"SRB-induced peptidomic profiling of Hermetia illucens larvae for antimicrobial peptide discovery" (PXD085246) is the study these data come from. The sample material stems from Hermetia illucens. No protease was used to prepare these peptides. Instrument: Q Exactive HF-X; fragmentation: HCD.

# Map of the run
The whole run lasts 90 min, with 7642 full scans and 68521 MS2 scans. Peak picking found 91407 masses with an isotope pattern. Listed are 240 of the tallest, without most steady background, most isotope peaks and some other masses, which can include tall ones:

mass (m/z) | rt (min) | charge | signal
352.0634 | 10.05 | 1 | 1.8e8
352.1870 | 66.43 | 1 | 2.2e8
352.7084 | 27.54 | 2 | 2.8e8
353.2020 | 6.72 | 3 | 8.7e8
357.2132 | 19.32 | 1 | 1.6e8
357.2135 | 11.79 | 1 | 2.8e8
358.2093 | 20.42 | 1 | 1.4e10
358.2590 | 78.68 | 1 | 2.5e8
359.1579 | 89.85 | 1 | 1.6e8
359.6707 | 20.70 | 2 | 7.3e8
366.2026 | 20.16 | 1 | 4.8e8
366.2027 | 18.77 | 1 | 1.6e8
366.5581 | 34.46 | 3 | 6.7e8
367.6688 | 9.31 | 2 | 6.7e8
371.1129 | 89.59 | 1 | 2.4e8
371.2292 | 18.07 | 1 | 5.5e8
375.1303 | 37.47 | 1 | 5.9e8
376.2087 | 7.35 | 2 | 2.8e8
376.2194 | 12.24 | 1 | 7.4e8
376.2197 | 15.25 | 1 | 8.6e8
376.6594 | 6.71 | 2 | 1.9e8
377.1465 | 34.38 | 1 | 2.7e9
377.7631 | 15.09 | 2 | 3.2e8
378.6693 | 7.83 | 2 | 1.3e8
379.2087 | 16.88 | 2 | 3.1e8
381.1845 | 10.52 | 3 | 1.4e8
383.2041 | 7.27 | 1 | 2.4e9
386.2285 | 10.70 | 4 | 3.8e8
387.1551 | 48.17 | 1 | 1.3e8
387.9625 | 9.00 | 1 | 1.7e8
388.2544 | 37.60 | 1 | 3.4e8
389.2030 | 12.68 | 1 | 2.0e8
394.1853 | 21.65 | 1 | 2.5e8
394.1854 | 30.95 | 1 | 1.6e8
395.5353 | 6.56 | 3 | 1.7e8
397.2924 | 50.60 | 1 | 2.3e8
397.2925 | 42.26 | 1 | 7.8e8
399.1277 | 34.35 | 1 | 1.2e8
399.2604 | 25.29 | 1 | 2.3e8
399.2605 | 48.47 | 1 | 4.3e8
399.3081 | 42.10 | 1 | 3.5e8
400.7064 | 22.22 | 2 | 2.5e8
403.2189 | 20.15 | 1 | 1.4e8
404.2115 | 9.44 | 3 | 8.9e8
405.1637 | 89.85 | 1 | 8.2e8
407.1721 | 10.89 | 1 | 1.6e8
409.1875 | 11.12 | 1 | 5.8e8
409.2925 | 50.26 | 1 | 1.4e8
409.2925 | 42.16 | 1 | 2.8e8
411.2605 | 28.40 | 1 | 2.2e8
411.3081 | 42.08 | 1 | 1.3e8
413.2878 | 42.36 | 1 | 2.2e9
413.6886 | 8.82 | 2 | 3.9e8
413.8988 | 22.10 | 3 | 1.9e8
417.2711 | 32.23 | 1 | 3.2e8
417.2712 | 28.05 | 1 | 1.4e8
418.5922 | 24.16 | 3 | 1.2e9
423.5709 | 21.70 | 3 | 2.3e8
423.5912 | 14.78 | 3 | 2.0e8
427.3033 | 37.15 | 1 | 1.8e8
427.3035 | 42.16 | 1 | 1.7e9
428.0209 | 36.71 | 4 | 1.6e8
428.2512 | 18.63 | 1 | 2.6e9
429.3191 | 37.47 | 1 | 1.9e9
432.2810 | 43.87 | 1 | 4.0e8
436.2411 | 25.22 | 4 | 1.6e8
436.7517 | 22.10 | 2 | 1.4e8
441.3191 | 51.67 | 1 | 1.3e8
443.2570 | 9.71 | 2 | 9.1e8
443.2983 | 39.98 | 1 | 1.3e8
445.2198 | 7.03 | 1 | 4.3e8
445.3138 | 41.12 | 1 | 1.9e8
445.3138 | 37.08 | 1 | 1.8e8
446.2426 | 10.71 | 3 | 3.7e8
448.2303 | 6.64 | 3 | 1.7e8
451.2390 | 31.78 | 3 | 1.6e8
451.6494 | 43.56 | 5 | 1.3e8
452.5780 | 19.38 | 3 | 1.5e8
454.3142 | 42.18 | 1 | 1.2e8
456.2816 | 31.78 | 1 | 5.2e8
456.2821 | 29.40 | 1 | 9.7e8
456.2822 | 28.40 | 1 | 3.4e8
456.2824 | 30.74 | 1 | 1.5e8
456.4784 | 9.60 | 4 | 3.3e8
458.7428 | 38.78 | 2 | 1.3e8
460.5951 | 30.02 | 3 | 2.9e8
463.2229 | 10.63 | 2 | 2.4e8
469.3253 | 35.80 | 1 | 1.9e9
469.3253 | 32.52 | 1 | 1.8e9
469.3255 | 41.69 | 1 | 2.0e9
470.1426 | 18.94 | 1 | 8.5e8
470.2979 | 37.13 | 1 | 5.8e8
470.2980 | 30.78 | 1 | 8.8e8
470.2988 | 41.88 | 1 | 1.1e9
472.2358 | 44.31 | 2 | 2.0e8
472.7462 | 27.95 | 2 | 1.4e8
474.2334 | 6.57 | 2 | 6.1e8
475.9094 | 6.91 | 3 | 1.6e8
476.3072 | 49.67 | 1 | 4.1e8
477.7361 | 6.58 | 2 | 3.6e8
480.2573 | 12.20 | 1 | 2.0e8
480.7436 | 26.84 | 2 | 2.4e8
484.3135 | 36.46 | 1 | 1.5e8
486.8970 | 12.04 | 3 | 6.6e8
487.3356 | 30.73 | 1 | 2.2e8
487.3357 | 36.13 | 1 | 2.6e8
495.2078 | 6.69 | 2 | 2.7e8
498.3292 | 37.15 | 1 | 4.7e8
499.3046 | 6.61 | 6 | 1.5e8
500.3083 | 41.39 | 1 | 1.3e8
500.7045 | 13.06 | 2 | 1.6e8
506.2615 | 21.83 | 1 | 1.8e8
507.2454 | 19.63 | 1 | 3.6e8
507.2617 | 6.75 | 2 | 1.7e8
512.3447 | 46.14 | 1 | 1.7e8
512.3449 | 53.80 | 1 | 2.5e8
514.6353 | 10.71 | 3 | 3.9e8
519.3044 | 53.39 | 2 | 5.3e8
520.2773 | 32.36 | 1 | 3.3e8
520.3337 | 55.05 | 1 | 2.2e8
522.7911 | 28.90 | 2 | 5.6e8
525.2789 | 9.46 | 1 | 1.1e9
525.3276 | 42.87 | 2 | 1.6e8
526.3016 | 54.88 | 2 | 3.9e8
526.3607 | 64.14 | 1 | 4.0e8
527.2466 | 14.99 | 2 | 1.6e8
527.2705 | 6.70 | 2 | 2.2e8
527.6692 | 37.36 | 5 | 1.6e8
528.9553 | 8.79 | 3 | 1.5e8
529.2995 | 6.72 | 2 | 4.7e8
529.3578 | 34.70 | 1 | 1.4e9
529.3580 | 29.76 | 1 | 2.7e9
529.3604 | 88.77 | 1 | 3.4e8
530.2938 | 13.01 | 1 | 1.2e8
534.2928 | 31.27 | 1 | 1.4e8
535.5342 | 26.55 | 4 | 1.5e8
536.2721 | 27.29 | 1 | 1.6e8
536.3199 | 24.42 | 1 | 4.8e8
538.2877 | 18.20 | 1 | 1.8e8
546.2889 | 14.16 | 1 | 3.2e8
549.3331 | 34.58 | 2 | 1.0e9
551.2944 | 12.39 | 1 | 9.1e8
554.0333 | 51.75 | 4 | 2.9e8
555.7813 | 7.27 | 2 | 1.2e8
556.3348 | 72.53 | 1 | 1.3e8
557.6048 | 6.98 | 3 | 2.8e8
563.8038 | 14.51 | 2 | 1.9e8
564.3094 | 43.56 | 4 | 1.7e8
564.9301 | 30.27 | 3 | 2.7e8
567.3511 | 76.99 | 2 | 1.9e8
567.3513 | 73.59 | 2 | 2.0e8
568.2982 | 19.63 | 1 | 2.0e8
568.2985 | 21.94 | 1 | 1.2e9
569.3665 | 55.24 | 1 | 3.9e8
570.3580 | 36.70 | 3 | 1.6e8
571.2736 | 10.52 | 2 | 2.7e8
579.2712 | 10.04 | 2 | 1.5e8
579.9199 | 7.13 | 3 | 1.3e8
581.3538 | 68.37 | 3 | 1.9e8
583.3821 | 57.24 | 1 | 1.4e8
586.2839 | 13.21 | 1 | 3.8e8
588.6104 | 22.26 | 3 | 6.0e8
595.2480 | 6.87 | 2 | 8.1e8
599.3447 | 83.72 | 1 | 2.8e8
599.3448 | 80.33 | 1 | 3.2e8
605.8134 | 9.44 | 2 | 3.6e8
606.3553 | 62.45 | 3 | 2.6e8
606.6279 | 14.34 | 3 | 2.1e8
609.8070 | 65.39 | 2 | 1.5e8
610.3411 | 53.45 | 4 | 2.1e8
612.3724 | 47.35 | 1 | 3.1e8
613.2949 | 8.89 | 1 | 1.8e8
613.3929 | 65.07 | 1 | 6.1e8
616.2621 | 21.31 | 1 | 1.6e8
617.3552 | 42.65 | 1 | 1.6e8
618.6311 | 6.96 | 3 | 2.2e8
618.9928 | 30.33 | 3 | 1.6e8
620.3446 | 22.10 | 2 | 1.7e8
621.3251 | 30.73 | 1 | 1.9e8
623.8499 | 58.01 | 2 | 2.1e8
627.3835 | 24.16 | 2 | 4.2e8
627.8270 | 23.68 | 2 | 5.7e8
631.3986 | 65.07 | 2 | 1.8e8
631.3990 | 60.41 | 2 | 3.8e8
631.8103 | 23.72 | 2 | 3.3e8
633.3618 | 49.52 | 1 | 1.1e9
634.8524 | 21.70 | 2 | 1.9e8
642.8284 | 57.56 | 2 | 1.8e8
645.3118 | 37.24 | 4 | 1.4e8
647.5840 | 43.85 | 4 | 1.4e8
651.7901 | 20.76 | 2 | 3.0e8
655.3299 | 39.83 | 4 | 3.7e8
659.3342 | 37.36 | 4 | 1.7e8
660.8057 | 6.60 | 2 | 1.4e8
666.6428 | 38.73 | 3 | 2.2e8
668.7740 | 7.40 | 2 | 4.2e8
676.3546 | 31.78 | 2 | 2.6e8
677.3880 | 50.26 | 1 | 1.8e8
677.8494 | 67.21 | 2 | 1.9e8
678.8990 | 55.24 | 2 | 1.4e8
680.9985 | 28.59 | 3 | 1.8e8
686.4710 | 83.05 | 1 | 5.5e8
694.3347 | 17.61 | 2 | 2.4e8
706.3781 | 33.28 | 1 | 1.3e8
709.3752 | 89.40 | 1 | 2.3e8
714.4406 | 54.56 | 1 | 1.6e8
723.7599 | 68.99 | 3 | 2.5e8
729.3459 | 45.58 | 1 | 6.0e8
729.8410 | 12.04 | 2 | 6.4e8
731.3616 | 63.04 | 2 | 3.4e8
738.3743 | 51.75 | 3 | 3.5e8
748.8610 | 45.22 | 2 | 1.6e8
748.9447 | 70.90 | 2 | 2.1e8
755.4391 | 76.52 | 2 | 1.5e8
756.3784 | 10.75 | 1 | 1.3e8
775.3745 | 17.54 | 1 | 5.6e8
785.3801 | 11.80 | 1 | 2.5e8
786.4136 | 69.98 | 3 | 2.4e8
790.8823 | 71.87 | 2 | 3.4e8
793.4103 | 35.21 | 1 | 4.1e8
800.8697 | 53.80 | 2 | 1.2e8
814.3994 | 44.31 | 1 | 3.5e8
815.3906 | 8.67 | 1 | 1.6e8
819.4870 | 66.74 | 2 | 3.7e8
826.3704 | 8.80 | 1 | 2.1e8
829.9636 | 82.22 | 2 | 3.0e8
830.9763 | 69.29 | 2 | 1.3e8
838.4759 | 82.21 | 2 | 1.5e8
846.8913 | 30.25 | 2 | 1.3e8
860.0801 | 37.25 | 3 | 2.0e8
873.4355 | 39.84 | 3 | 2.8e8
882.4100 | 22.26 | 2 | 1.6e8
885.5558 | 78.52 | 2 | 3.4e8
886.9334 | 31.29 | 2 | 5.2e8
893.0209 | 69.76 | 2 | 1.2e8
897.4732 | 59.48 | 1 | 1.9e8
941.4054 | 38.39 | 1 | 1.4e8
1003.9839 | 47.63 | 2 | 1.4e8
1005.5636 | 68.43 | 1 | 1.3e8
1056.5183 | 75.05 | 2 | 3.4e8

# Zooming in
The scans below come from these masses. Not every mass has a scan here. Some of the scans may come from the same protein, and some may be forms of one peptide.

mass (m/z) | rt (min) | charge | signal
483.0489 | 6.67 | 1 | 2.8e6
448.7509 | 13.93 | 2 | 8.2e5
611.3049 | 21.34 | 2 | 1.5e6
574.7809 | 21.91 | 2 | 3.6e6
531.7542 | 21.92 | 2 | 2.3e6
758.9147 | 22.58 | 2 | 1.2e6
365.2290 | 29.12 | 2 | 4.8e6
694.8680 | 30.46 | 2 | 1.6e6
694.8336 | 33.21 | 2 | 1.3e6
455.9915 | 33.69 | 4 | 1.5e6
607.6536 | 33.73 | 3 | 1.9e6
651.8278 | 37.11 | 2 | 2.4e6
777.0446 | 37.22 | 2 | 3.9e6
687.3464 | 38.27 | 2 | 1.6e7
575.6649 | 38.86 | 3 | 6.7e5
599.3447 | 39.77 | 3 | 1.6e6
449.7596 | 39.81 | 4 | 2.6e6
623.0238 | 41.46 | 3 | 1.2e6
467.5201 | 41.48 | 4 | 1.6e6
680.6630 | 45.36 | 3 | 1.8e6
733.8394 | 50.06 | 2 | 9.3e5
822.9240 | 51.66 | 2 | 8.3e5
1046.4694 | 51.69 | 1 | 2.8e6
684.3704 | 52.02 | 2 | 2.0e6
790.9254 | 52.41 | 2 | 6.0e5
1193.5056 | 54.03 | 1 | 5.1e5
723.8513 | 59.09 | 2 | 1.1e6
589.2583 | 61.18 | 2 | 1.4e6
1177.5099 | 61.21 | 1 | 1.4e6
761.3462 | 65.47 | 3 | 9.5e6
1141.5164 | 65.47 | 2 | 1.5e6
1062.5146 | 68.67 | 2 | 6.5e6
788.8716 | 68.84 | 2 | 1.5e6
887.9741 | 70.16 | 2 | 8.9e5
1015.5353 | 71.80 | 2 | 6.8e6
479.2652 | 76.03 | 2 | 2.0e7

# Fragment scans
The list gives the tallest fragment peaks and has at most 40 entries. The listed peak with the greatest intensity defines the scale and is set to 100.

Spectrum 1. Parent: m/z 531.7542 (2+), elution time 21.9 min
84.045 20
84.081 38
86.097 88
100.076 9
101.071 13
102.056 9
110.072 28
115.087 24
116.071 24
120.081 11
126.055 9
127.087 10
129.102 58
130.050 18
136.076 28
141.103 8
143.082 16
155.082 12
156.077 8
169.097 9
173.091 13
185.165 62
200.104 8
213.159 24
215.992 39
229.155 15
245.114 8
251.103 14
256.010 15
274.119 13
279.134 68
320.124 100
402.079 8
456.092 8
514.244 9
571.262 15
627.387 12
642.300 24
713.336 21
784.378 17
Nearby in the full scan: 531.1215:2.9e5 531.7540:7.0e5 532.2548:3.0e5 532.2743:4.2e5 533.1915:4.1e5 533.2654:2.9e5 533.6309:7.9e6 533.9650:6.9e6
Peptide: AAGAYHAAAPY (confident, 99%)
Fragment assignments: {"279.134": "y2", "143.082": "b2", "200.104": "b3", "571.262": "b6", "642.300": "b7", "713.336": "b8", "784.378": "b9", "115.087": "a2", "110.072": "immonium H", "136.076": "immonium Y"}

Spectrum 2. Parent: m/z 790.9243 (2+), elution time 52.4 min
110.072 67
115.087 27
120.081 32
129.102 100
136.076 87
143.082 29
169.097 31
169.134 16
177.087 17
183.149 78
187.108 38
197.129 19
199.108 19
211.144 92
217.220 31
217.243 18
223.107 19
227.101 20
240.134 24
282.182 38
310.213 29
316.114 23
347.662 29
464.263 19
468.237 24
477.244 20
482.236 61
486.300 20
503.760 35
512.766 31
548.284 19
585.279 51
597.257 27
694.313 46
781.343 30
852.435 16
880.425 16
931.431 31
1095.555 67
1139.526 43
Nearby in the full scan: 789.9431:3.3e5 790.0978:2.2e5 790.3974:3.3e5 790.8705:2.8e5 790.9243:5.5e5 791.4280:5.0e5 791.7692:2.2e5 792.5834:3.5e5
Peptide: AAAYHAPAVTAAPIVSA (fairly confident, 90%)
Fragment assignments: {"177.087": "y2", "486.300": "y5", "143.082": "b2", "585.279": "b6", "852.435": "b9", "477.244": "b10 2+", "512.766": "b11 2+", "1095.555": "b12", "548.284": "b12 2+", "468.237": "b10-H2O 2+", "503.760": "b11-H2O 2+", "115.087": "a2", "240.134": "int. APA", "282.182": "int. API", "310.213": "int. PIV", "110.072": "immonium H", "136.076": "immonium Y"}

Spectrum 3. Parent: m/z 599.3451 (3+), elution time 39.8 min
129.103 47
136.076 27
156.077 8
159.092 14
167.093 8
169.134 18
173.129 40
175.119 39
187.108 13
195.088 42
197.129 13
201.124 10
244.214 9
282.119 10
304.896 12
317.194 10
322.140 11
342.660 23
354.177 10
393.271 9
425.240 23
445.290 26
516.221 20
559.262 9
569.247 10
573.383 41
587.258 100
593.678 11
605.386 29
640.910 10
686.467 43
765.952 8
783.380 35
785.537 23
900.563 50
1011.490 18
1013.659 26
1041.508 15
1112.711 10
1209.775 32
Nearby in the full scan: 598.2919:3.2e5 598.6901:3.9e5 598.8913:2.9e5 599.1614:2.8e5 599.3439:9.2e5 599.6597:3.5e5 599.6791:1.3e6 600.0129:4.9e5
Peptide: HGSYAAPVIDVLKKRAA (confident, 99%)
Fragment assignments: {"317.194": "y3", "445.290": "y4", "573.383": "y5", "686.467": "y6", "785.537": "y7", "393.271": "y7 2+", "900.563": "y8", "1112.711": "y10", "1209.775": "y11", "605.386": "y11 2+", "640.910": "y12 2+", "195.088": "b2", "282.119": "b3", "516.221": "b5", "587.258": "b6", "342.660": "b7 2+", "783.380": "b8", "1011.490": "b10", "569.247": "b6-H2O", "167.093": "a2", "559.262": "a6", "169.134": "int. PV-CO", "197.129": "int. PV", "322.140": "int. SYA", "425.240": "int. PVID", "136.076": "immonium Y"}

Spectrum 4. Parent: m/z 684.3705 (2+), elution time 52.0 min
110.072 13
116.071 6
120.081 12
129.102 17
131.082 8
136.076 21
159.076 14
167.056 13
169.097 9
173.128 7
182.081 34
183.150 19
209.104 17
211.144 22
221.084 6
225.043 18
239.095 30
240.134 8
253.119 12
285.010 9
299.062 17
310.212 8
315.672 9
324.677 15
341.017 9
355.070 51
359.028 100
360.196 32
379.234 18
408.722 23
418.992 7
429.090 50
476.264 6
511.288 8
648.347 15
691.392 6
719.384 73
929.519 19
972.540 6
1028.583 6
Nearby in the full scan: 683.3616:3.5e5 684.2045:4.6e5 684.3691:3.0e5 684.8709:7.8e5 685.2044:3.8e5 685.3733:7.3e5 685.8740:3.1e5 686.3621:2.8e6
Peptide: HAPAVTAAPIVSAY (confident, 99%)
Fragment assignments: {"182.081": "y1", "253.119": "y2", "209.104": "b2", "476.264": "b5", "648.347": "b7", "324.677": "b7 2+", "719.384": "b8", "360.196": "b8 2+", "408.722": "b9 2+", "929.519": "b10", "1028.583": "b11", "315.672": "b7-H2O 2+", "691.392": "a8", "240.134": "int. APA", "310.212": "int. PIV", "511.288": "int. PAVTAA", "110.072": "immonium H", "136.076": "immonium Y"}

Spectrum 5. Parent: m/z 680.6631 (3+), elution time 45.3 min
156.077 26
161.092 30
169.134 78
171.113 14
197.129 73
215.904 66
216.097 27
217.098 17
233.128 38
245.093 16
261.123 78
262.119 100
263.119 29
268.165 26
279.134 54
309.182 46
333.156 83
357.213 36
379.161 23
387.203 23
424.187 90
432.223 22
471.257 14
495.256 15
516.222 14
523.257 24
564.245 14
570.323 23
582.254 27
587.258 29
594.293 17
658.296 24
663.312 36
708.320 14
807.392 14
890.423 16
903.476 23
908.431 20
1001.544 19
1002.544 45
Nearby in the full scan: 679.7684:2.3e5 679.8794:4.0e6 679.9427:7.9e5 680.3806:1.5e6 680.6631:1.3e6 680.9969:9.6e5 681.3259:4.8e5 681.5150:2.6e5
Peptide: AAGGWGHAVTPVASGYHAAPY (tentative, 60%)
Fragment assignments: {"279.134": "y2", "708.320": "b8", "807.392": "b9", "908.431": "b10", "261.123": "y2-H2O", "424.187": "y8-H2O 2+", "890.423": "b10-H2O"}

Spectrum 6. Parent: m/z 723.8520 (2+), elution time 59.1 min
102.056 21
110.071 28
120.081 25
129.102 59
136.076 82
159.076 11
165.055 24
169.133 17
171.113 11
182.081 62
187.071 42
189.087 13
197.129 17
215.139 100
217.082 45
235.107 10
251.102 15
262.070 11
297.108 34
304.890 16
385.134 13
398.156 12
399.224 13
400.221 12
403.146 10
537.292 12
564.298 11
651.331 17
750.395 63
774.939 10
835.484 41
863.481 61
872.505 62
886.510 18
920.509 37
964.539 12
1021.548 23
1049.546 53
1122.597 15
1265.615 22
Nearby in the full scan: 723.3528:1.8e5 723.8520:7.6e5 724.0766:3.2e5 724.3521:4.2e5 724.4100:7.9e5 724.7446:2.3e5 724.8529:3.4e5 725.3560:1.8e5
Peptide: RLMYSVLGETDY (confident, 99%)
Fragment assignments: {"182.081": "y1", "297.108": "y2", "398.156": "y3", "564.298": "b4", "651.331": "b5", "750.395": "b6", "863.481": "b7", "920.509": "b8", "1049.546": "b9", "1265.615": "b11", "835.484": "a7", "1021.548": "a9", "399.224": "int. VLGE", "403.146": "int. GETD", "102.056": "immonium E", "136.076": "immonium Y"}

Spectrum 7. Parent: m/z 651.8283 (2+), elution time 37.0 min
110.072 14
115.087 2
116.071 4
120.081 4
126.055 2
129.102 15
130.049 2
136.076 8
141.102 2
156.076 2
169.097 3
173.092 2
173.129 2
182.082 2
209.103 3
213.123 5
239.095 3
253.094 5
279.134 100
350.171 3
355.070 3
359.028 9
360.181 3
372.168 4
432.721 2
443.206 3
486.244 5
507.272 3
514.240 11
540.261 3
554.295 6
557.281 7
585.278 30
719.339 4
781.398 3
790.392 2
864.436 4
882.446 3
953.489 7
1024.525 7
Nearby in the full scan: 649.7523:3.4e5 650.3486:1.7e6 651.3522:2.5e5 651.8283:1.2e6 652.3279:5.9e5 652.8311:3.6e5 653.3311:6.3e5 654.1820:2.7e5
Peptide: AAAYHAPVTAAPY (confident, 99%)
Fragment assignments: {"182.082": "y1", "279.134": "y2", "350.171": "y3", "514.240": "b5", "585.278": "b6", "781.398": "b8", "882.446": "b9", "953.489": "b10", "1024.525": "b11", "864.436": "b9-H2O", "432.721": "b9-H2O 2+", "115.087": "a2", "486.244": "a5", "557.281": "a6", "141.102": "int. AP-CO", "169.097": "int. AP", "173.092": "int. TA", "209.103": "int. HA", "372.168": "int. AYH", "443.206": "int. AAYH", "110.072": "immonium H", "136.076": "immonium Y"}

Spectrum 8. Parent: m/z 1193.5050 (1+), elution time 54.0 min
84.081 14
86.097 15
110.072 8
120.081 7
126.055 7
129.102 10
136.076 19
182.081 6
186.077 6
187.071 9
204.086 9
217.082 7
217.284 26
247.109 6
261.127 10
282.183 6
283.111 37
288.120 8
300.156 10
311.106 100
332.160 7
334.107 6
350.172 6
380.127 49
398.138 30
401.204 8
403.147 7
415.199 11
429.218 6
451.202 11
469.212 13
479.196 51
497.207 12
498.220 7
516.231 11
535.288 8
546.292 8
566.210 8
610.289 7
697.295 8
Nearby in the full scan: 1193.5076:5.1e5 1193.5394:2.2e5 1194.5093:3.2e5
Against scan 6, this peptide measures about 253.19 Da lighter. The peaks in common include scan 6's y1. Moved by the same mass: scan 6's b4 to 311.106 (b2 here), b5 to 398.138 (b3 here), b6 to 497.207 (b4 here), b7 to 610.289 (b5 here).
Peptide: M[+15.9949]YSVLGETDY (confident, 99%)
Fragment assignments: {"182.081": "y1", "311.106": "b2", "398.138": "b3", "497.207": "b4", "610.289": "b5", "566.210": "y5-H2O", "247.109": "b2-CH4SO", "546.292": "b5-CH4SO", "283.111": "a2", "469.212": "a4", "187.071": "int. GE", "217.082": "int. TD", "288.120": "int. GET", "300.156": "int. LGE", "332.160": "int. YSV-H2O", "350.172": "int. YSV", "401.204": "int. LGET", "403.147": "int. GETD", "86.097": "immonium L/I", "136.076": "immonium Y"}

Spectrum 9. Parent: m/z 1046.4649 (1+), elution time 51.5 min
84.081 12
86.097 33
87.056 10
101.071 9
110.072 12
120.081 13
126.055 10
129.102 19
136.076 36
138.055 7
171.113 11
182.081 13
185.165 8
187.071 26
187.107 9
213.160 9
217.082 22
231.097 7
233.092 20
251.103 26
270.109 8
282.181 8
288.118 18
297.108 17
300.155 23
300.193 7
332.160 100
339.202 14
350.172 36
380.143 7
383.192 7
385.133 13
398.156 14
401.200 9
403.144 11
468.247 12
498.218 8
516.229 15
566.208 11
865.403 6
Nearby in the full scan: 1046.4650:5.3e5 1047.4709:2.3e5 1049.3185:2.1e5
Compared with scan 6, this peptide measures about 400.23 Da lighter. The peaks in common include that scan's y1, y2 and y3. Moved by the same mass: that scan's b5 to 251.103 (b2 here), b6 to 350.172 (b3 here), b11 to 865.403 (b8 here).
Peptide: YSVLGETDY (fairly confident, 95%)
Fragment assignments: {"182.081": "y1", "297.108": "y2", "398.156": "y3", "251.103": "b2", "350.172": "b3", "865.403": "b8", "380.143": "y3-H2O", "566.208": "y5-H2O", "270.109": "int. GET-H2O", "282.181": "int. SVL-H2O", "288.118": "int. GET", "300.155": "int. LGE", "300.193": "int. SVL", "401.200": "int. LGET", "403.144": "int. GETD", "86.097": "immonium L/I", "136.076": "immonium Y"}

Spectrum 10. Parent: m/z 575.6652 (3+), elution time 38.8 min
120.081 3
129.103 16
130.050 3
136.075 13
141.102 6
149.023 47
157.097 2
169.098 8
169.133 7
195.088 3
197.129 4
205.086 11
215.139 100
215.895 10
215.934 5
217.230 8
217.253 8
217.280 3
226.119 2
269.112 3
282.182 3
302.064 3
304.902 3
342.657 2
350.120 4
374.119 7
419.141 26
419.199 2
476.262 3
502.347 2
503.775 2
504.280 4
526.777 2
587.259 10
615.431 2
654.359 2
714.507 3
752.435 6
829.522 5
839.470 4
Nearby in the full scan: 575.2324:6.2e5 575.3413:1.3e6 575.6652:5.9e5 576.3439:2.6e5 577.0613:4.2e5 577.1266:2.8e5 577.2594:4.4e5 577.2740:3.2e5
Compared with scan 3, the neutral mass is about 71.04 Da lighter. Recurring here: that scan's b2, b6 and b7 2+. Moved by the same mass: that scan's y5 to 502.347 (y4 here), y6 to 615.431 (y5 here), y7 to 714.507 (y6 here), y8 to 829.522 (y7 here).
Peptide: HGSYAAPVIDVLKKRA (fairly confident, 90%)
Fragment assignments: {"502.347": "y4", "615.431": "y5", "714.507": "y6", "829.522": "y7", "195.088": "b2", "587.259": "b6", "342.657": "b7 2+", "136.075": "immonium Y"}

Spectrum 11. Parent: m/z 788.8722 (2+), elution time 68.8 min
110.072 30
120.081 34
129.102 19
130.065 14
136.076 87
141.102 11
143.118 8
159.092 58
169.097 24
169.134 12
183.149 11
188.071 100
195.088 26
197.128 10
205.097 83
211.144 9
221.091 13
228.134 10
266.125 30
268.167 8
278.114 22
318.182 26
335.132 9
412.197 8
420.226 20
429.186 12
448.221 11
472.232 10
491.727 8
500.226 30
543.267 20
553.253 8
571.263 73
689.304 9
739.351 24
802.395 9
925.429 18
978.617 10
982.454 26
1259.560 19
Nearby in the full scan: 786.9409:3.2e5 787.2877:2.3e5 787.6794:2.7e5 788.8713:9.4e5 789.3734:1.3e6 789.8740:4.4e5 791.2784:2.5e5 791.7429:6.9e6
Peptide: GHAYAAPAWGYGGLW (confident, 99%)
Fragment assignments: {"205.097": "y1", "318.182": "y2", "195.088": "b2", "266.125": "b3", "429.186": "b4", "500.226": "b5", "571.263": "b6", "739.351": "b8", "925.429": "b9", "982.454": "b10", "491.727": "b10 2+", "1259.560": "b13", "553.253": "b6-H2O", "472.232": "a5", "543.267": "a6", "141.102": "int. AP-CO", "169.097": "int. AP", "221.091": "int. GY", "228.134": "int. GGL", "278.114": "int. GYG", "412.197": "int. PAWG", "110.072": "immonium H", "136.076": "immonium Y", "159.092": "immonium W"}

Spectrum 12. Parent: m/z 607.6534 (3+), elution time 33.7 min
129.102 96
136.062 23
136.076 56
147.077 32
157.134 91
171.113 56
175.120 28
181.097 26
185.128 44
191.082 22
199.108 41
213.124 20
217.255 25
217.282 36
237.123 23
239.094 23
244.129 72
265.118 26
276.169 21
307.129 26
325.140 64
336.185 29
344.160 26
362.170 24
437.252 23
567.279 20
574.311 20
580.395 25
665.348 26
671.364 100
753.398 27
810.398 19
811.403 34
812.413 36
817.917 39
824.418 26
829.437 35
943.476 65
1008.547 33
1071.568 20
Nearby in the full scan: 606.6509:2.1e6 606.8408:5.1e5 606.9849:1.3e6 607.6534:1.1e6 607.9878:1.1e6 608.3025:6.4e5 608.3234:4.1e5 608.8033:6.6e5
Peptide: PTYLQFKNGTPHYVR (confident, 99%)
Fragment assignments: {"175.120": "y1", "437.252": "y3", "574.311": "y4", "671.364": "y5", "336.185": "y5 2+", "829.437": "y7", "943.476": "y8", "1071.568": "y9", "199.108": "b2", "362.170": "b3", "812.413": "y7-NH3", "181.097": "b2-H2O", "344.160": "b3-H2O", "171.113": "a2", "237.123": "int. TY-CO", "265.118": "int. TY", "276.169": "int. FK", "136.076": "immonium Y"}

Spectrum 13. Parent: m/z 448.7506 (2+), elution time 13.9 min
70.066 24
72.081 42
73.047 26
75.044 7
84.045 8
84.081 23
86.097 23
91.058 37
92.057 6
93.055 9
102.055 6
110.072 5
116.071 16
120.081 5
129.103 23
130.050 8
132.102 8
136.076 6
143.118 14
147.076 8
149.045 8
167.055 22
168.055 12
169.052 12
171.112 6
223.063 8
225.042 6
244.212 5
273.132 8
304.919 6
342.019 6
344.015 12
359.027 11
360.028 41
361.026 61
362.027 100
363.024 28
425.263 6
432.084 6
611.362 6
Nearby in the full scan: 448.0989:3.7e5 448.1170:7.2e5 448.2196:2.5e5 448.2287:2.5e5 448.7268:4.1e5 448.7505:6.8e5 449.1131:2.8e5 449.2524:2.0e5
Peptide: not identified

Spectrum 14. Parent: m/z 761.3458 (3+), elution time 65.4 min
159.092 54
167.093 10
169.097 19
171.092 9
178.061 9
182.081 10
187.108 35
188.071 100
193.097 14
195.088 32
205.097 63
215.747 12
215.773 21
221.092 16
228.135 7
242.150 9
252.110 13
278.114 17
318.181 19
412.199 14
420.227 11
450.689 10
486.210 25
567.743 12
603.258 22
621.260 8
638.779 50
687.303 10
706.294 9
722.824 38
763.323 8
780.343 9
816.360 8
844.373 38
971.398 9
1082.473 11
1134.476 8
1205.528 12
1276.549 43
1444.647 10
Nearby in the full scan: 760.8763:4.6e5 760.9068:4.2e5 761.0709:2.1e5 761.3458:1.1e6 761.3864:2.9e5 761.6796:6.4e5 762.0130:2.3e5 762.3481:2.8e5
Compared with scan 11, this peptide measures about 705.29 Da heavier. Shared peaks include scan 11's b2, y1 and y2. Moved by the same mass, divided by the ion's charge: scan 11's b4 to 1134.476 (b11 here), b5 to 1205.528 (b12 here), b6 to 1276.549 (b13 here), b8 to 1444.647 (b15 here), b10 2+ to 844.373 (b17 2+ here).
Peptide: GHGYAGYGHAYAAPAWGYGGLW (confident, 99%)
Fragment assignments: {"205.097": "y1", "318.181": "y2", "195.088": "b2", "252.110": "b3", "486.210": "b5", "706.294": "b7", "763.323": "b8", "450.689": "b9 2+", "1134.476": "b11", "567.743": "b11 2+", "1205.528": "b12", "603.258": "b12 2+", "1276.549": "b13", "638.779": "b13 2+", "687.303": "b14 2+", "1444.647": "b15", "722.824": "b15 2+", "844.373": "b17 2+", "167.093": "a2", "169.097": "int. AP", "193.097": "int. GY-CO", "221.092": "int. GY", "228.135": "int. GGL", "278.114": "int. GYG", "412.199": "int. PAWG", "159.092": "immonium W"}

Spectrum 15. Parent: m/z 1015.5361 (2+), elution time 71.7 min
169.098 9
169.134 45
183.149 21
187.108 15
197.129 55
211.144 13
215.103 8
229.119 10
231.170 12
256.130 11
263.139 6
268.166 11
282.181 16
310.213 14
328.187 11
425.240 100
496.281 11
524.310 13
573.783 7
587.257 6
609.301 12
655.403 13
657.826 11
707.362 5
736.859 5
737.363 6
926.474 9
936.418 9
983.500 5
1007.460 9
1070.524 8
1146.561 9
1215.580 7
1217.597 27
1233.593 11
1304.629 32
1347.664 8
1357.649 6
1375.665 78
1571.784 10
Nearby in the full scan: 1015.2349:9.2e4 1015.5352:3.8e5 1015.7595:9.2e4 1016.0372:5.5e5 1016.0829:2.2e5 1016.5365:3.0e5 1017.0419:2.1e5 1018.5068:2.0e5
Peptide: SAPIATTFHGSYAAPVIDVL (confident, 99%)
Fragment assignments: {"231.170": "y2", "655.403": "y6", "256.130": "b3", "926.474": "b9", "983.500": "b10", "1070.524": "b11", "1233.593": "b12", "1304.629": "b13", "1375.665": "b14", "736.859": "b15 2+", "1571.784": "b16", "328.187": "y3-H2O", "1215.580": "b12-H2O", "1357.649": "b14-H2O", "1347.664": "a14", "268.166": "int. APV", "282.181": "int. API", "310.213": "int. PVI", "425.240": "int. PVID", "524.310": "int. PVIDV", "737.363": "b15 2+ isotope"}

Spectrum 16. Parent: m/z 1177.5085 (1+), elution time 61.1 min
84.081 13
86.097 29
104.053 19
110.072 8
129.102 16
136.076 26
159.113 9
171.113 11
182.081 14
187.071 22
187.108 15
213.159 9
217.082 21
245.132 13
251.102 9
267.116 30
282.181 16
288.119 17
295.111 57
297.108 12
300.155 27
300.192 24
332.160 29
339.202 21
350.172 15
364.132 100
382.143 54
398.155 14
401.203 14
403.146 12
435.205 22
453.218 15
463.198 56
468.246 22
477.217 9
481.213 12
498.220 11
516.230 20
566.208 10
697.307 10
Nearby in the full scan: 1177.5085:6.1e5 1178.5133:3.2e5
Against scan 8, this peptide measures about 16.00 Da lighter. Shared peaks include that scan's y1. Moved by the same mass: that scan's b2 to 295.111, b3 to 382.143, b4 to 481.213.
Peptide: MYSVLGETDY (confident, 99%)
Fragment assignments: {"182.081": "y1", "297.108": "y2", "398.155": "y3", "697.307": "y6", "295.111": "b2", "382.143": "b3", "481.213": "b4", "566.208": "y5-H2O", "267.116": "a2", "453.218": "a4", "282.181": "int. SVL-H2O", "288.119": "int. GET", "300.155": "int. LGE", "300.192": "int. SVL", "332.160": "int. YSV-H2O", "350.172": "int. YSV", "401.203": "int. LGET", "403.146": "int. GETD", "86.097": "immonium L/I", "104.053": "immonium M", "136.076": "immonium Y"}

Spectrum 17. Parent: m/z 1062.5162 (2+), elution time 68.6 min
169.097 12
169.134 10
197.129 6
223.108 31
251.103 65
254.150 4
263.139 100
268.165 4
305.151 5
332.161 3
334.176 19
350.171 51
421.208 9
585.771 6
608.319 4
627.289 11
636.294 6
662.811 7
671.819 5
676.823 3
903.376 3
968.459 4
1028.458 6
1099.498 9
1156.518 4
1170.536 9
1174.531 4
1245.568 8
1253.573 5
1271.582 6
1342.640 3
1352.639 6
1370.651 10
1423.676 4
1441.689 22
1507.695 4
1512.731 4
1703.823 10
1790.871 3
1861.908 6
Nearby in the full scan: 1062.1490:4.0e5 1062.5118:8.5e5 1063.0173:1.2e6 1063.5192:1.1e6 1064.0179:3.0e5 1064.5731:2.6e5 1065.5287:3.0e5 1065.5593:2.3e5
Peptide: SYVAPVGGYSSWGHAATVAPF (fairly confident, 90%)
Fragment assignments: {"263.139": "y2", "334.176": "y3", "1507.695": "y15", "1703.823": "y17", "251.103": "b2", "350.171": "b3", "421.208": "b4", "332.161": "b3-H2O", "223.108": "a2", "169.097": "int. AP", "169.134": "int. PV-CO", "197.129": "int. PV", "254.150": "int. PVG", "268.165": "int. VAP"}

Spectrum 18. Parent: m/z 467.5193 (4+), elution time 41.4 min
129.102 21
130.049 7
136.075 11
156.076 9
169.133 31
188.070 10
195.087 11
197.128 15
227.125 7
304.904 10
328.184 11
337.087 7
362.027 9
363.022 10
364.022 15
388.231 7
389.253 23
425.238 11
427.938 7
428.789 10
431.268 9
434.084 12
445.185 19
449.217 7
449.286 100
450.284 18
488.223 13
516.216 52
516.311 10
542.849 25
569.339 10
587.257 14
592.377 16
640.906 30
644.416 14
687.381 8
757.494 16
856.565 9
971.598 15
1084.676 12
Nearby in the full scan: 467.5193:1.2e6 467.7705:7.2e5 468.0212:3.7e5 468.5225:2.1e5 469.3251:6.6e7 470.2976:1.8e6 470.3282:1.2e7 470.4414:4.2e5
Compared with scan 3, this peptide measures about 71.03 Da heavier. The peaks in common include that scan's b2, b5 and b6. Shifted by that mass, divided by the ion's charge: that scan's y3 to 388.231 (y4 here), y5 to 644.416 (y6 here), y6 to 757.494 (y7 here), y7 to 856.565 (y8 here), y7 2+ to 428.789 (y8 2+ here).
Peptide: HGSYAAPVIDVLKKRAAA (confident, 99%)
Fragment assignments: {"388.231": "y4", "644.416": "y6", "757.494": "y7", "856.565": "y8", "428.789": "y8 2+", "971.598": "y9", "1084.676": "y10", "542.849": "y10 2+", "592.377": "y11 2+", "640.906": "y12 2+", "195.087": "b2", "445.185": "b4", "516.216": "b5", "587.257": "b6", "488.223": "a5", "169.133": "int. PV-CO", "197.128": "int. PV", "328.184": "int. VID", "425.238": "int. PVID", "136.075": "immonium Y"}

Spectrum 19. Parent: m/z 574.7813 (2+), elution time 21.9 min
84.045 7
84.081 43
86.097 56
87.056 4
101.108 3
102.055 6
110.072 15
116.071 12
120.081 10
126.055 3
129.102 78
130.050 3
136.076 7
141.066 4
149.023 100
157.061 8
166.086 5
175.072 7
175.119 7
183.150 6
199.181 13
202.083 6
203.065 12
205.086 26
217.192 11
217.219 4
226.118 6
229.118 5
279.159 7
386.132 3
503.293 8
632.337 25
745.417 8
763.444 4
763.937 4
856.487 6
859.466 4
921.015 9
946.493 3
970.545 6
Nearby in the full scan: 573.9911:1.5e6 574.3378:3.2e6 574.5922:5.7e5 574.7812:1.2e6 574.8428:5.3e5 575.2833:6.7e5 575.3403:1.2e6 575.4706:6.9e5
Peptide: SDSNIENTIR (confident, 99%)
Fragment assignments: {"175.119": "y1", "503.293": "y4", "632.337": "y5", "745.417": "y6", "859.466": "y7", "946.493": "y8", "203.065": "b2", "386.132": "b4-H2O", "175.072": "a2", "84.045": "immonium E-H2O", "86.097": "immonium L/I", "87.056": "immonium N", "102.055": "immonium E"}

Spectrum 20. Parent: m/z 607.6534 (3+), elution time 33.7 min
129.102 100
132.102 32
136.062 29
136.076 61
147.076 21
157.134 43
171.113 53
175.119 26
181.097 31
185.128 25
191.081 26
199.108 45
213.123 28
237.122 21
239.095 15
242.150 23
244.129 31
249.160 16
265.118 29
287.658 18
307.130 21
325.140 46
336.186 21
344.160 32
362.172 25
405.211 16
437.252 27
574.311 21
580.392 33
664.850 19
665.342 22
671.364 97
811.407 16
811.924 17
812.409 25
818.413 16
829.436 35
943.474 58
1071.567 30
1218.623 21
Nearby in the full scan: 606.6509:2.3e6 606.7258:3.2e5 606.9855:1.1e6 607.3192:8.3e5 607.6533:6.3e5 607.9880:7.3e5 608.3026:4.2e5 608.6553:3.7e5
Same precursor as scan 12 and at about the same time. Recurring here: scan 12's y1, y3, y4, y5, y5 2+, y7, y8 and y9.
Peptide: PTYLQFKNGTPHYVR (confident, 99%)
Fragment assignments: {"175.119": "y1", "437.252": "y3", "574.311": "y4", "287.658": "y4 2+", "671.364": "y5", "336.186": "y5 2+", "829.436": "y7", "943.474": "y8", "1071.567": "y9", "811.924": "y13 2+", "199.108": "b2", "362.172": "b3", "812.409": "y7-NH3", "664.850": "y11-H2O 2+", "665.342": "y11-NH3 2+", "181.097": "b2-H2O", "344.160": "b3-H2O", "171.113": "a2", "237.122": "int. TY-CO", "242.150": "int. LQ", "265.118": "int. TY", "405.211": "int. YLQ", "136.076": "immonium Y"}

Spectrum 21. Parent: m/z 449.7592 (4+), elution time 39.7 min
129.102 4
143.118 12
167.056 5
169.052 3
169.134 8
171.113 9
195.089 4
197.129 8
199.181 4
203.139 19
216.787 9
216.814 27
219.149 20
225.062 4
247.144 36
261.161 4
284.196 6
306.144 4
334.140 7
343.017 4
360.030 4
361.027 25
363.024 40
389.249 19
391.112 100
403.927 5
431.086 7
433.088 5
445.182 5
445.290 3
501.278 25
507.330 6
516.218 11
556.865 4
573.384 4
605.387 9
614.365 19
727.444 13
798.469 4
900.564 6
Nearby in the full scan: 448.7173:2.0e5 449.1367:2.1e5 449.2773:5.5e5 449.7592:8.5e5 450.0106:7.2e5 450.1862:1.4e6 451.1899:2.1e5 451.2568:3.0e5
Same neutral mass as scan 3, in a different charge state and at about the same time. Recurring here: scan 3's b2, b5, y4, y5, y8 and y11 2+.
Peptide: HGSYAAPVIDVLKKRAA (fairly confident, 90%)
Fragment assignments: {"445.290": "y4", "573.384": "y5", "900.564": "y8", "507.330": "y9 2+", "556.865": "y10 2+", "605.387": "y11 2+", "403.927": "y11 3+", "195.089": "b2", "445.182": "b4", "516.218": "b5"}

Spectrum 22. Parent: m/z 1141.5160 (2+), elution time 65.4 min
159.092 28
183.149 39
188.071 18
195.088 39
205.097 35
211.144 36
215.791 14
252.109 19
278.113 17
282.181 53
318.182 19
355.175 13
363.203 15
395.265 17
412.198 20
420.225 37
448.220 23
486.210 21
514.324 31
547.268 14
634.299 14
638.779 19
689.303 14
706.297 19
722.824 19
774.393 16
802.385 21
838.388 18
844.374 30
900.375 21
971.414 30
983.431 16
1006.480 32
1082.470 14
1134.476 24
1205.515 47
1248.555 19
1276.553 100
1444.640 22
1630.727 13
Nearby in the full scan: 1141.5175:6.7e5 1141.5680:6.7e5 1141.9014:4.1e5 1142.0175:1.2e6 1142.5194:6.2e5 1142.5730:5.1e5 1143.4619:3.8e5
The same neutral mass as scan 14, in a different charge state and at about the same time. The peaks in common include that scan's b12, b13, b13 2+, b15, b15 2+, b17 2+, y1 and y2.
Peptide: GHGYAGYGHAYAAPAWGYGGLW (confident, 99%)
Fragment assignments: {"205.097": "y1", "318.182": "y2", "838.388": "y7", "1006.480": "y9", "195.088": "b2", "252.109": "b3", "486.210": "b5", "706.297": "b7", "900.375": "b9", "971.414": "b10", "1134.476": "b11", "1205.515": "b12", "1276.553": "b13", "638.779": "b13 2+", "1444.640": "b15", "722.824": "b15 2+", "1630.727": "b16", "844.374": "b17 2+", "1248.555": "a13", "278.113": "int. GYG", "355.175": "int. PAW", "412.198": "int. PAWG", "159.092": "immonium W"}

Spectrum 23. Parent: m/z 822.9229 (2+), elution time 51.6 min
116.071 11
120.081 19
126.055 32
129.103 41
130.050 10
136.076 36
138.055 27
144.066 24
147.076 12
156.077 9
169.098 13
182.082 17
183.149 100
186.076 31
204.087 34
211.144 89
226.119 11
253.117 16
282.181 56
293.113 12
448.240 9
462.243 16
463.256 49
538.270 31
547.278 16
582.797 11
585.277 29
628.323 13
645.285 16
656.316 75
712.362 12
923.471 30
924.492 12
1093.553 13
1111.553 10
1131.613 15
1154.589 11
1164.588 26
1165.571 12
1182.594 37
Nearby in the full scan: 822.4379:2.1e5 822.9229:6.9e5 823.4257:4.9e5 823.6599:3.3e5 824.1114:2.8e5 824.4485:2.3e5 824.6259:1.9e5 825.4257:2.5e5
Peptide: AAAAYHAPAVTSAPIAY (fairly confident, 90%)
Fragment assignments: {"182.082": "y1", "253.117": "y2", "463.256": "y4", "585.277": "b6", "656.316": "b7", "923.471": "b10", "462.243": "b10 2+", "1111.553": "b12", "1182.594": "b13", "1093.553": "b12-H2O", "547.278": "b12-H2O 2+", "1164.588": "b13-H2O", "582.797": "b13-H2O 2+", "628.323": "a7", "1154.589": "a13", "282.181": "int. API", "136.076": "immonium Y"}

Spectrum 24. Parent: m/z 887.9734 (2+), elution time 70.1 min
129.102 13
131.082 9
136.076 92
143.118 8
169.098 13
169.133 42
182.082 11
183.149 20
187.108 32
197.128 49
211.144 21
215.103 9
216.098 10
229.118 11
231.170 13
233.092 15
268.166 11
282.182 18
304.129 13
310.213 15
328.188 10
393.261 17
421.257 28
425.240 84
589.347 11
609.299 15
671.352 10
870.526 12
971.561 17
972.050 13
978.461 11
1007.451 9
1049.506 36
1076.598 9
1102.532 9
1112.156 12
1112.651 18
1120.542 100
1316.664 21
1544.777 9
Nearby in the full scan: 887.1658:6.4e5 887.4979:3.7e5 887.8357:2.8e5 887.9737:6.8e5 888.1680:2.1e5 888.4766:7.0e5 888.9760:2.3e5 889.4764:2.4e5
Compared with scan 15, the neutral mass is about 255.13 Da lighter. The peaks in common include that scan's y2. Shifted by that mass, divided by the ion's charge: that scan's b9 to 671.352 (b6 here), b12 to 978.461 (b9 here), b13 to 1049.506 (b10 here), b14 to 1120.542 (b11 here), b15 2+ to 609.299 (b12 2+ here).
Peptide: IATTFHGSYAAPVIDVL (fairly confident, 90%)
Fragment assignments: {"231.170": "y2", "671.352": "b6", "978.461": "b9", "1049.506": "b10", "1120.542": "b11", "609.299": "b12 2+", "1316.664": "b13", "1544.777": "b15", "328.188": "y3-H2O", "268.166": "b3-H2O", "1102.532": "b11-H2O", "310.213": "int. PVI", "425.240": "int. PVID", "136.076": "immonium Y"}

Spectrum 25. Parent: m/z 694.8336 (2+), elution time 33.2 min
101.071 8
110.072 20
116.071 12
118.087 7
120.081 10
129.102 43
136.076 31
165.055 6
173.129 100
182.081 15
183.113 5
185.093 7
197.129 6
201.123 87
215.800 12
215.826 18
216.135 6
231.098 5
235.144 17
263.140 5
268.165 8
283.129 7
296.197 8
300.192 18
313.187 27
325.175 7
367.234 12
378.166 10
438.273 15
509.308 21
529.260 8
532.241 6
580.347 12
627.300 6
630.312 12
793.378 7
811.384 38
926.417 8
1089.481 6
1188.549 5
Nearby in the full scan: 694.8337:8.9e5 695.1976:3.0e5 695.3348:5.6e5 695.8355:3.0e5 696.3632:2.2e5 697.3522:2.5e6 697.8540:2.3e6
Peptide: TVVYDPSKSETY (confident, 99%)
Fragment assignments: {"182.081": "y1", "283.129": "y2", "627.300": "y5", "811.384": "y7", "926.417": "y8", "1089.481": "y9", "1188.549": "y10", "201.123": "b2", "300.192": "b3", "793.378": "y7-H2O", "183.113": "b2-H2O", "173.129": "a2", "185.093": "int. PS", "216.135": "int. SK", "231.098": "int. ET", "235.144": "int. VY-CO", "263.140": "int. VY", "313.187": "int. PSK", "378.166": "int. VYD", "529.260": "int. PSKSE", "630.312": "int. PSKSET", "136.076": "immonium Y"}

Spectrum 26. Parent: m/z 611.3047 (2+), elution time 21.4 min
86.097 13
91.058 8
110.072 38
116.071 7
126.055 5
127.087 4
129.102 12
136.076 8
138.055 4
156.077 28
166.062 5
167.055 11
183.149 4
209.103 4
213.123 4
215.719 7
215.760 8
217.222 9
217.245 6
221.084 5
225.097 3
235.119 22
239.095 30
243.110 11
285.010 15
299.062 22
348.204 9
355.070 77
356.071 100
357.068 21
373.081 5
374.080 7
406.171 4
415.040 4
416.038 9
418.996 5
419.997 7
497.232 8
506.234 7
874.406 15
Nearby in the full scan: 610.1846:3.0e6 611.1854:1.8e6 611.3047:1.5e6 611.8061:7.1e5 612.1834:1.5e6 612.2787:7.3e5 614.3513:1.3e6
Peptide: IPHPNSGIYSH (confident, 99%)
Fragment assignments: {"156.077": "y1", "243.110": "y2", "406.171": "y3", "874.406": "y8", "506.234": "y9 2+", "348.204": "b3", "225.097": "y2-H2O", "497.232": "y9-H2O 2+", "183.149": "a2", "86.097": "immonium L/I", "110.072": "immonium H", "136.076": "immonium Y"}

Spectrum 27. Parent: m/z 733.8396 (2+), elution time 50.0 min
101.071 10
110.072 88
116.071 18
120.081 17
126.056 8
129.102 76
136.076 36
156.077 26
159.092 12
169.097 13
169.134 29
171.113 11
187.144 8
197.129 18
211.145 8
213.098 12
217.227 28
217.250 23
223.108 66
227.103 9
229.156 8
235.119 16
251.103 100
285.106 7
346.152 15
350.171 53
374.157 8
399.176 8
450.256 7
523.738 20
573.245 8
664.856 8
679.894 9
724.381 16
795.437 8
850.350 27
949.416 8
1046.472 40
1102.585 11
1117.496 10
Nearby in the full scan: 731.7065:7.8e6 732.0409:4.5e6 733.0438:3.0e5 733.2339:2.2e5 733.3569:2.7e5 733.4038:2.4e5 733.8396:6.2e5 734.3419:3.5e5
Relative to scan 17, the neutral mass is about 657.35 Da lighter. The peaks in common include that scan's b2 and b3. Shifted by that mass: scan 17's y15 to 850.350 (y8 here), y17 to 1046.472 (y10 here).
Peptide: SYVAPVGGYSSWGH (confident, 99%)
Fragment assignments: {"156.077": "y1", "213.098": "y2", "399.176": "y3", "573.245": "y5", "850.350": "y8", "949.416": "y9", "1046.472": "y10", "523.738": "y10 2+", "1117.496": "y11", "251.103": "b2", "350.171": "b3", "223.108": "a2", "169.097": "int. AP", "169.134": "int. PV-CO", "171.113": "int. VA", "197.129": "int. PV", "110.072": "immonium H", "136.076": "immonium Y", "159.092": "immonium W"}

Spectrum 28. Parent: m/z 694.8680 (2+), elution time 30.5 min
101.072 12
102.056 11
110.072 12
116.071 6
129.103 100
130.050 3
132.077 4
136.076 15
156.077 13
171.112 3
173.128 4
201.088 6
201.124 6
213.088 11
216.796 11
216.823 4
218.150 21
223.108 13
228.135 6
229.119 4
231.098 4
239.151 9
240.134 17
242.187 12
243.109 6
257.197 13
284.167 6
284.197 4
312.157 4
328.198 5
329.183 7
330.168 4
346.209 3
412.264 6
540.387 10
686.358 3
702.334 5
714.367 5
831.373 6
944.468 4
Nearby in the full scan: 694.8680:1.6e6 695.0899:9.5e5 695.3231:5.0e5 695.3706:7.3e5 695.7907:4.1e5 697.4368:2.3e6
Peptide: [+42.0106]-STVDKEELVQKA (confident, 99%)
Fragment assignments: {"218.150": "y2", "346.209": "y3", "130.050": "b1", "231.098": "b2", "330.168": "b3", "702.334": "b6", "831.373": "b7", "944.468": "b8", "201.124": "y2-NH3", "328.198": "y3-H2O", "329.183": "y3-NH3", "213.088": "b2-H2O", "312.157": "b3-H2O", "102.056": "a1", "686.358": "precursor-NH3 2+", "101.072": "immonium Q"}

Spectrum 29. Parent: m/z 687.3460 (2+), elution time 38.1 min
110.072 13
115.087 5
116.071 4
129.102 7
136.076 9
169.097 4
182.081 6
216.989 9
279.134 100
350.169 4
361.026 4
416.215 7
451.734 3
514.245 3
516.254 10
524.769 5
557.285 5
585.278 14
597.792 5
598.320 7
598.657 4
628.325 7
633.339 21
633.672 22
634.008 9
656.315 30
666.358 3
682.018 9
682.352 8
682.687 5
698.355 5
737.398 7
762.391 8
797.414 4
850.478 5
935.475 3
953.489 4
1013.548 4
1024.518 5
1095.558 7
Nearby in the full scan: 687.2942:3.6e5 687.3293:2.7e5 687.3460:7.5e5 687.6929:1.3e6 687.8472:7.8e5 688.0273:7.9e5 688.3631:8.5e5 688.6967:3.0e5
Compared with scan 7, the neutral mass is about 71.04 Da heavier. Shared peaks include scan 7's y1, y2 and y3. Shifted by that mass: that scan's b5 to 585.278 (b6 here), b6 to 656.315 (b7 here), b9 to 953.489 (b10 here), b10 to 1024.518 (b11 here), b11 to 1095.558 (b12 here).
Peptide: AAAAYHAPVTAAPY (fairly confident, 90%)
Fragment assignments: {"182.081": "y1", "279.134": "y2", "350.169": "y3", "585.278": "b6", "656.315": "b7", "953.489": "b10", "1024.518": "b11", "1095.558": "b12", "935.475": "b10-H2O", "115.087": "a2", "557.285": "a6", "628.325": "a7", "169.097": "int. AP", "110.072": "immonium H", "136.076": "immonium Y"}

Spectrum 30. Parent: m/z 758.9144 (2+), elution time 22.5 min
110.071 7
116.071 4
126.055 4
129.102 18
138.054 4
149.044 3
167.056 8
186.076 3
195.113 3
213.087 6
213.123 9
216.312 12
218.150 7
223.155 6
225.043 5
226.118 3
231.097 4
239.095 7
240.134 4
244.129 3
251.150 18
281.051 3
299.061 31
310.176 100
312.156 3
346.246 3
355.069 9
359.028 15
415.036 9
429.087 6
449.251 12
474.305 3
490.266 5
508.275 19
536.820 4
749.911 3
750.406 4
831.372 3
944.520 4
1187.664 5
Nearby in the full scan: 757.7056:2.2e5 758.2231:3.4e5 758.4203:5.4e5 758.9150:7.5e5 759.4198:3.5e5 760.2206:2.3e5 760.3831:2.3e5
Compared with scan 28, the neutral mass is about 128.09 Da heavier. Shared peaks include scan 28's b2 and b7. Moved by the same mass: that scan's y2 to 346.246 (y3 here), y3 to 474.305 (y4 here).
Peptide: [+42.0106]-STVDKEELVQKAK (fairly confident, 90%)
Fragment assignments: {"218.150": "y2", "346.246": "y3", "474.305": "y4", "536.820": "y9 2+", "1187.664": "y10", "231.097": "b2", "831.372": "b7", "129.102": "y1-H2O", "213.087": "b2-H2O", "312.156": "b3-H2O", "749.911": "precursor-H2O 2+", "750.406": "precursor-NH3 2+"}

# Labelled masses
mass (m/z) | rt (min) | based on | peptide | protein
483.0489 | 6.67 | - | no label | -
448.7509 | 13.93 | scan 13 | no label | -
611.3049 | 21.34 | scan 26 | IPHPNSGIYSH | Zasp-like motif domain-containing protein (A0A7R8YRT3)
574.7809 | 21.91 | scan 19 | SDSNIENTIR | Zasp-like motif domain-containing protein (A0A7R8YRT3)
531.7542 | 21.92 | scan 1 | AAGAYHAAAPY | Cuticle protein 16.5 (A0A7R8UHP5)
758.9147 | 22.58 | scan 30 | [+42.0106]-STVDKEELVQKAK | 14-3-3 protein zeta (A0A7R8V6M9)
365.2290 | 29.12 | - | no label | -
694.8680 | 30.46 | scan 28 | [+42.0106]-STVDKEELVQKA | 14-3-3 protein zeta (A0A7R8V6M9)
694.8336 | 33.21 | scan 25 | TVVYDPSKSETY | Zasp-like motif domain-containing protein (A0A7R8YRT3)
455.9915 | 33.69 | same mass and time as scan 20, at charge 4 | PTYLQFKNGTPHYVR | Zasp-like motif domain-containing protein (A0A7R8YRT3)
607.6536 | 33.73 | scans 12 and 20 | PTYLQFKNGTPHYVR | Zasp-like motif domain-containing protein (A0A7R8YRT3)
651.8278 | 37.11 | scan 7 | AAAYHAPVTAAPY | Cuticle protein 16.5 (A0A7R8UHP5)
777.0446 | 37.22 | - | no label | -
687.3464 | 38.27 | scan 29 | AAAAYHAPVTAAPY | Cuticle protein 16.5 (A0A7R8UHP5)
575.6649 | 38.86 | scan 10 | HGSYAAPVIDVLKKRA | Uncharacterized protein (A0A7R8UJ42)
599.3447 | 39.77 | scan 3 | HGSYAAPVIDVLKKRAA | Uncharacterized protein (A0A7R8UJ42)
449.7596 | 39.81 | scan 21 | HGSYAAPVIDVLKKRAA | Uncharacterized protein (A0A7R8UJ42)
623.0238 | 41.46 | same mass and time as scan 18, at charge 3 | HGSYAAPVIDVLKKRAAA | Uncharacterized protein (A0A7R8UJ42)
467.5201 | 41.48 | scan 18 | HGSYAAPVIDVLKKRAAA | Uncharacterized protein (A0A7R8UJ42)
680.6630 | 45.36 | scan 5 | AAGGWGHAVTPVASGYHAAPY (uncertain) | Cuticle protein 16.5 (A0A7R8UHP5), if the peptide is right
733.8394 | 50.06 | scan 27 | SYVAPVGGYSSWGH | Cuticle protein 16.5 (A0A7R8UHP5)
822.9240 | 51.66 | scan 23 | AAAAYHAPAVTSAPIAY | Cuticle protein 16.5 (A0A7R8UHP5)
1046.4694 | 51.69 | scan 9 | YSVLGETDY | Zasp-like motif domain-containing protein (A0A7R8YRT3)
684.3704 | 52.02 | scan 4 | HAPAVTAAPIVSAY | Cuticle protein 16.5 (A0A7R8UHP5)
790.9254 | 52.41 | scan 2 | AAAYHAPAVTAAPIVSA | Cuticle protein 16.5 (A0A7R8UHP5)
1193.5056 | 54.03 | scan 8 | M[+15.9949]YSVLGETDY | Zasp-like motif domain-containing protein (A0A7R8YRT3)
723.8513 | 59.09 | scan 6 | RLMYSVLGETDY | Zasp-like motif domain-containing protein (A0A7R8YRT3)
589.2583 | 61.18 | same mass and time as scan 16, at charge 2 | MYSVLGETDY | Zasp-like motif domain-containing protein (A0A7R8YRT3)
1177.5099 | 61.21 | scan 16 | MYSVLGETDY | Zasp-like motif domain-containing protein (A0A7R8YRT3)
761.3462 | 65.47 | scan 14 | GHGYAGYGHAYAAPAWGYGGLW | Cuticle protein 16.5 (A0A7R8UHP5)
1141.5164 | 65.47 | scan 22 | GHGYAGYGHAYAAPAWGYGGLW | Cuticle protein 16.5 (A0A7R8UHP5)
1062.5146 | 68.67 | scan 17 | SYVAPVGGYSSWGHAATVAPF | Cuticle protein 16.5 (A0A7R8UHP5)
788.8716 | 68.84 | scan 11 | GHAYAAPAWGYGGLW | Cuticle protein 16.5 (A0A7R8UHP5)
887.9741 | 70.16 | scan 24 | IATTFHGSYAAPVIDVL | Uncharacterized protein (A0A7R8UJ42)
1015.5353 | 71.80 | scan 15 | SAPIATTFHGSYAAPVIDVL | Uncharacterized protein (A0A7R8UJ42)
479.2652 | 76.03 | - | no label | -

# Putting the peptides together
- Scans 1, 2, 4, 7, 11, 14, 17, 22, 23, 27 and 29: 10 peptides of Cuticle protein 16.5 (HERILL_LOCUS4026, A0A7R8UHP5). These scans cover residues 17-37, 59-72, 101-117, 128-138, 153-170 and 204-225 of its 233 residues. Scan 5 may belong here too.
- Scans 3, 10, 15, 18, 21 and 24: 5 peptides of Uncharacterized protein (HERILL_LOCUS4691, A0A7R8UJ42). These scans cover residues 77-102 of its 102 residues.
- Scans 6, 8, 9, 12, 16, 19, 20, 25 and 26: 7 peptides of Zasp-like motif domain-containing protein (HERILL_LOCUS6172, A0A7R8YRT3). These scans cover residues 2-16, 109-118, 146-157, 198-208 and 227-238 of its 238 residues.
- Scans 28 and 30: 2 peptides of 14-3-3 protein zeta (HERILL_LOCUS14983, A0A7R8V6M9). These scans cover residues 2-14 of its 264 residues.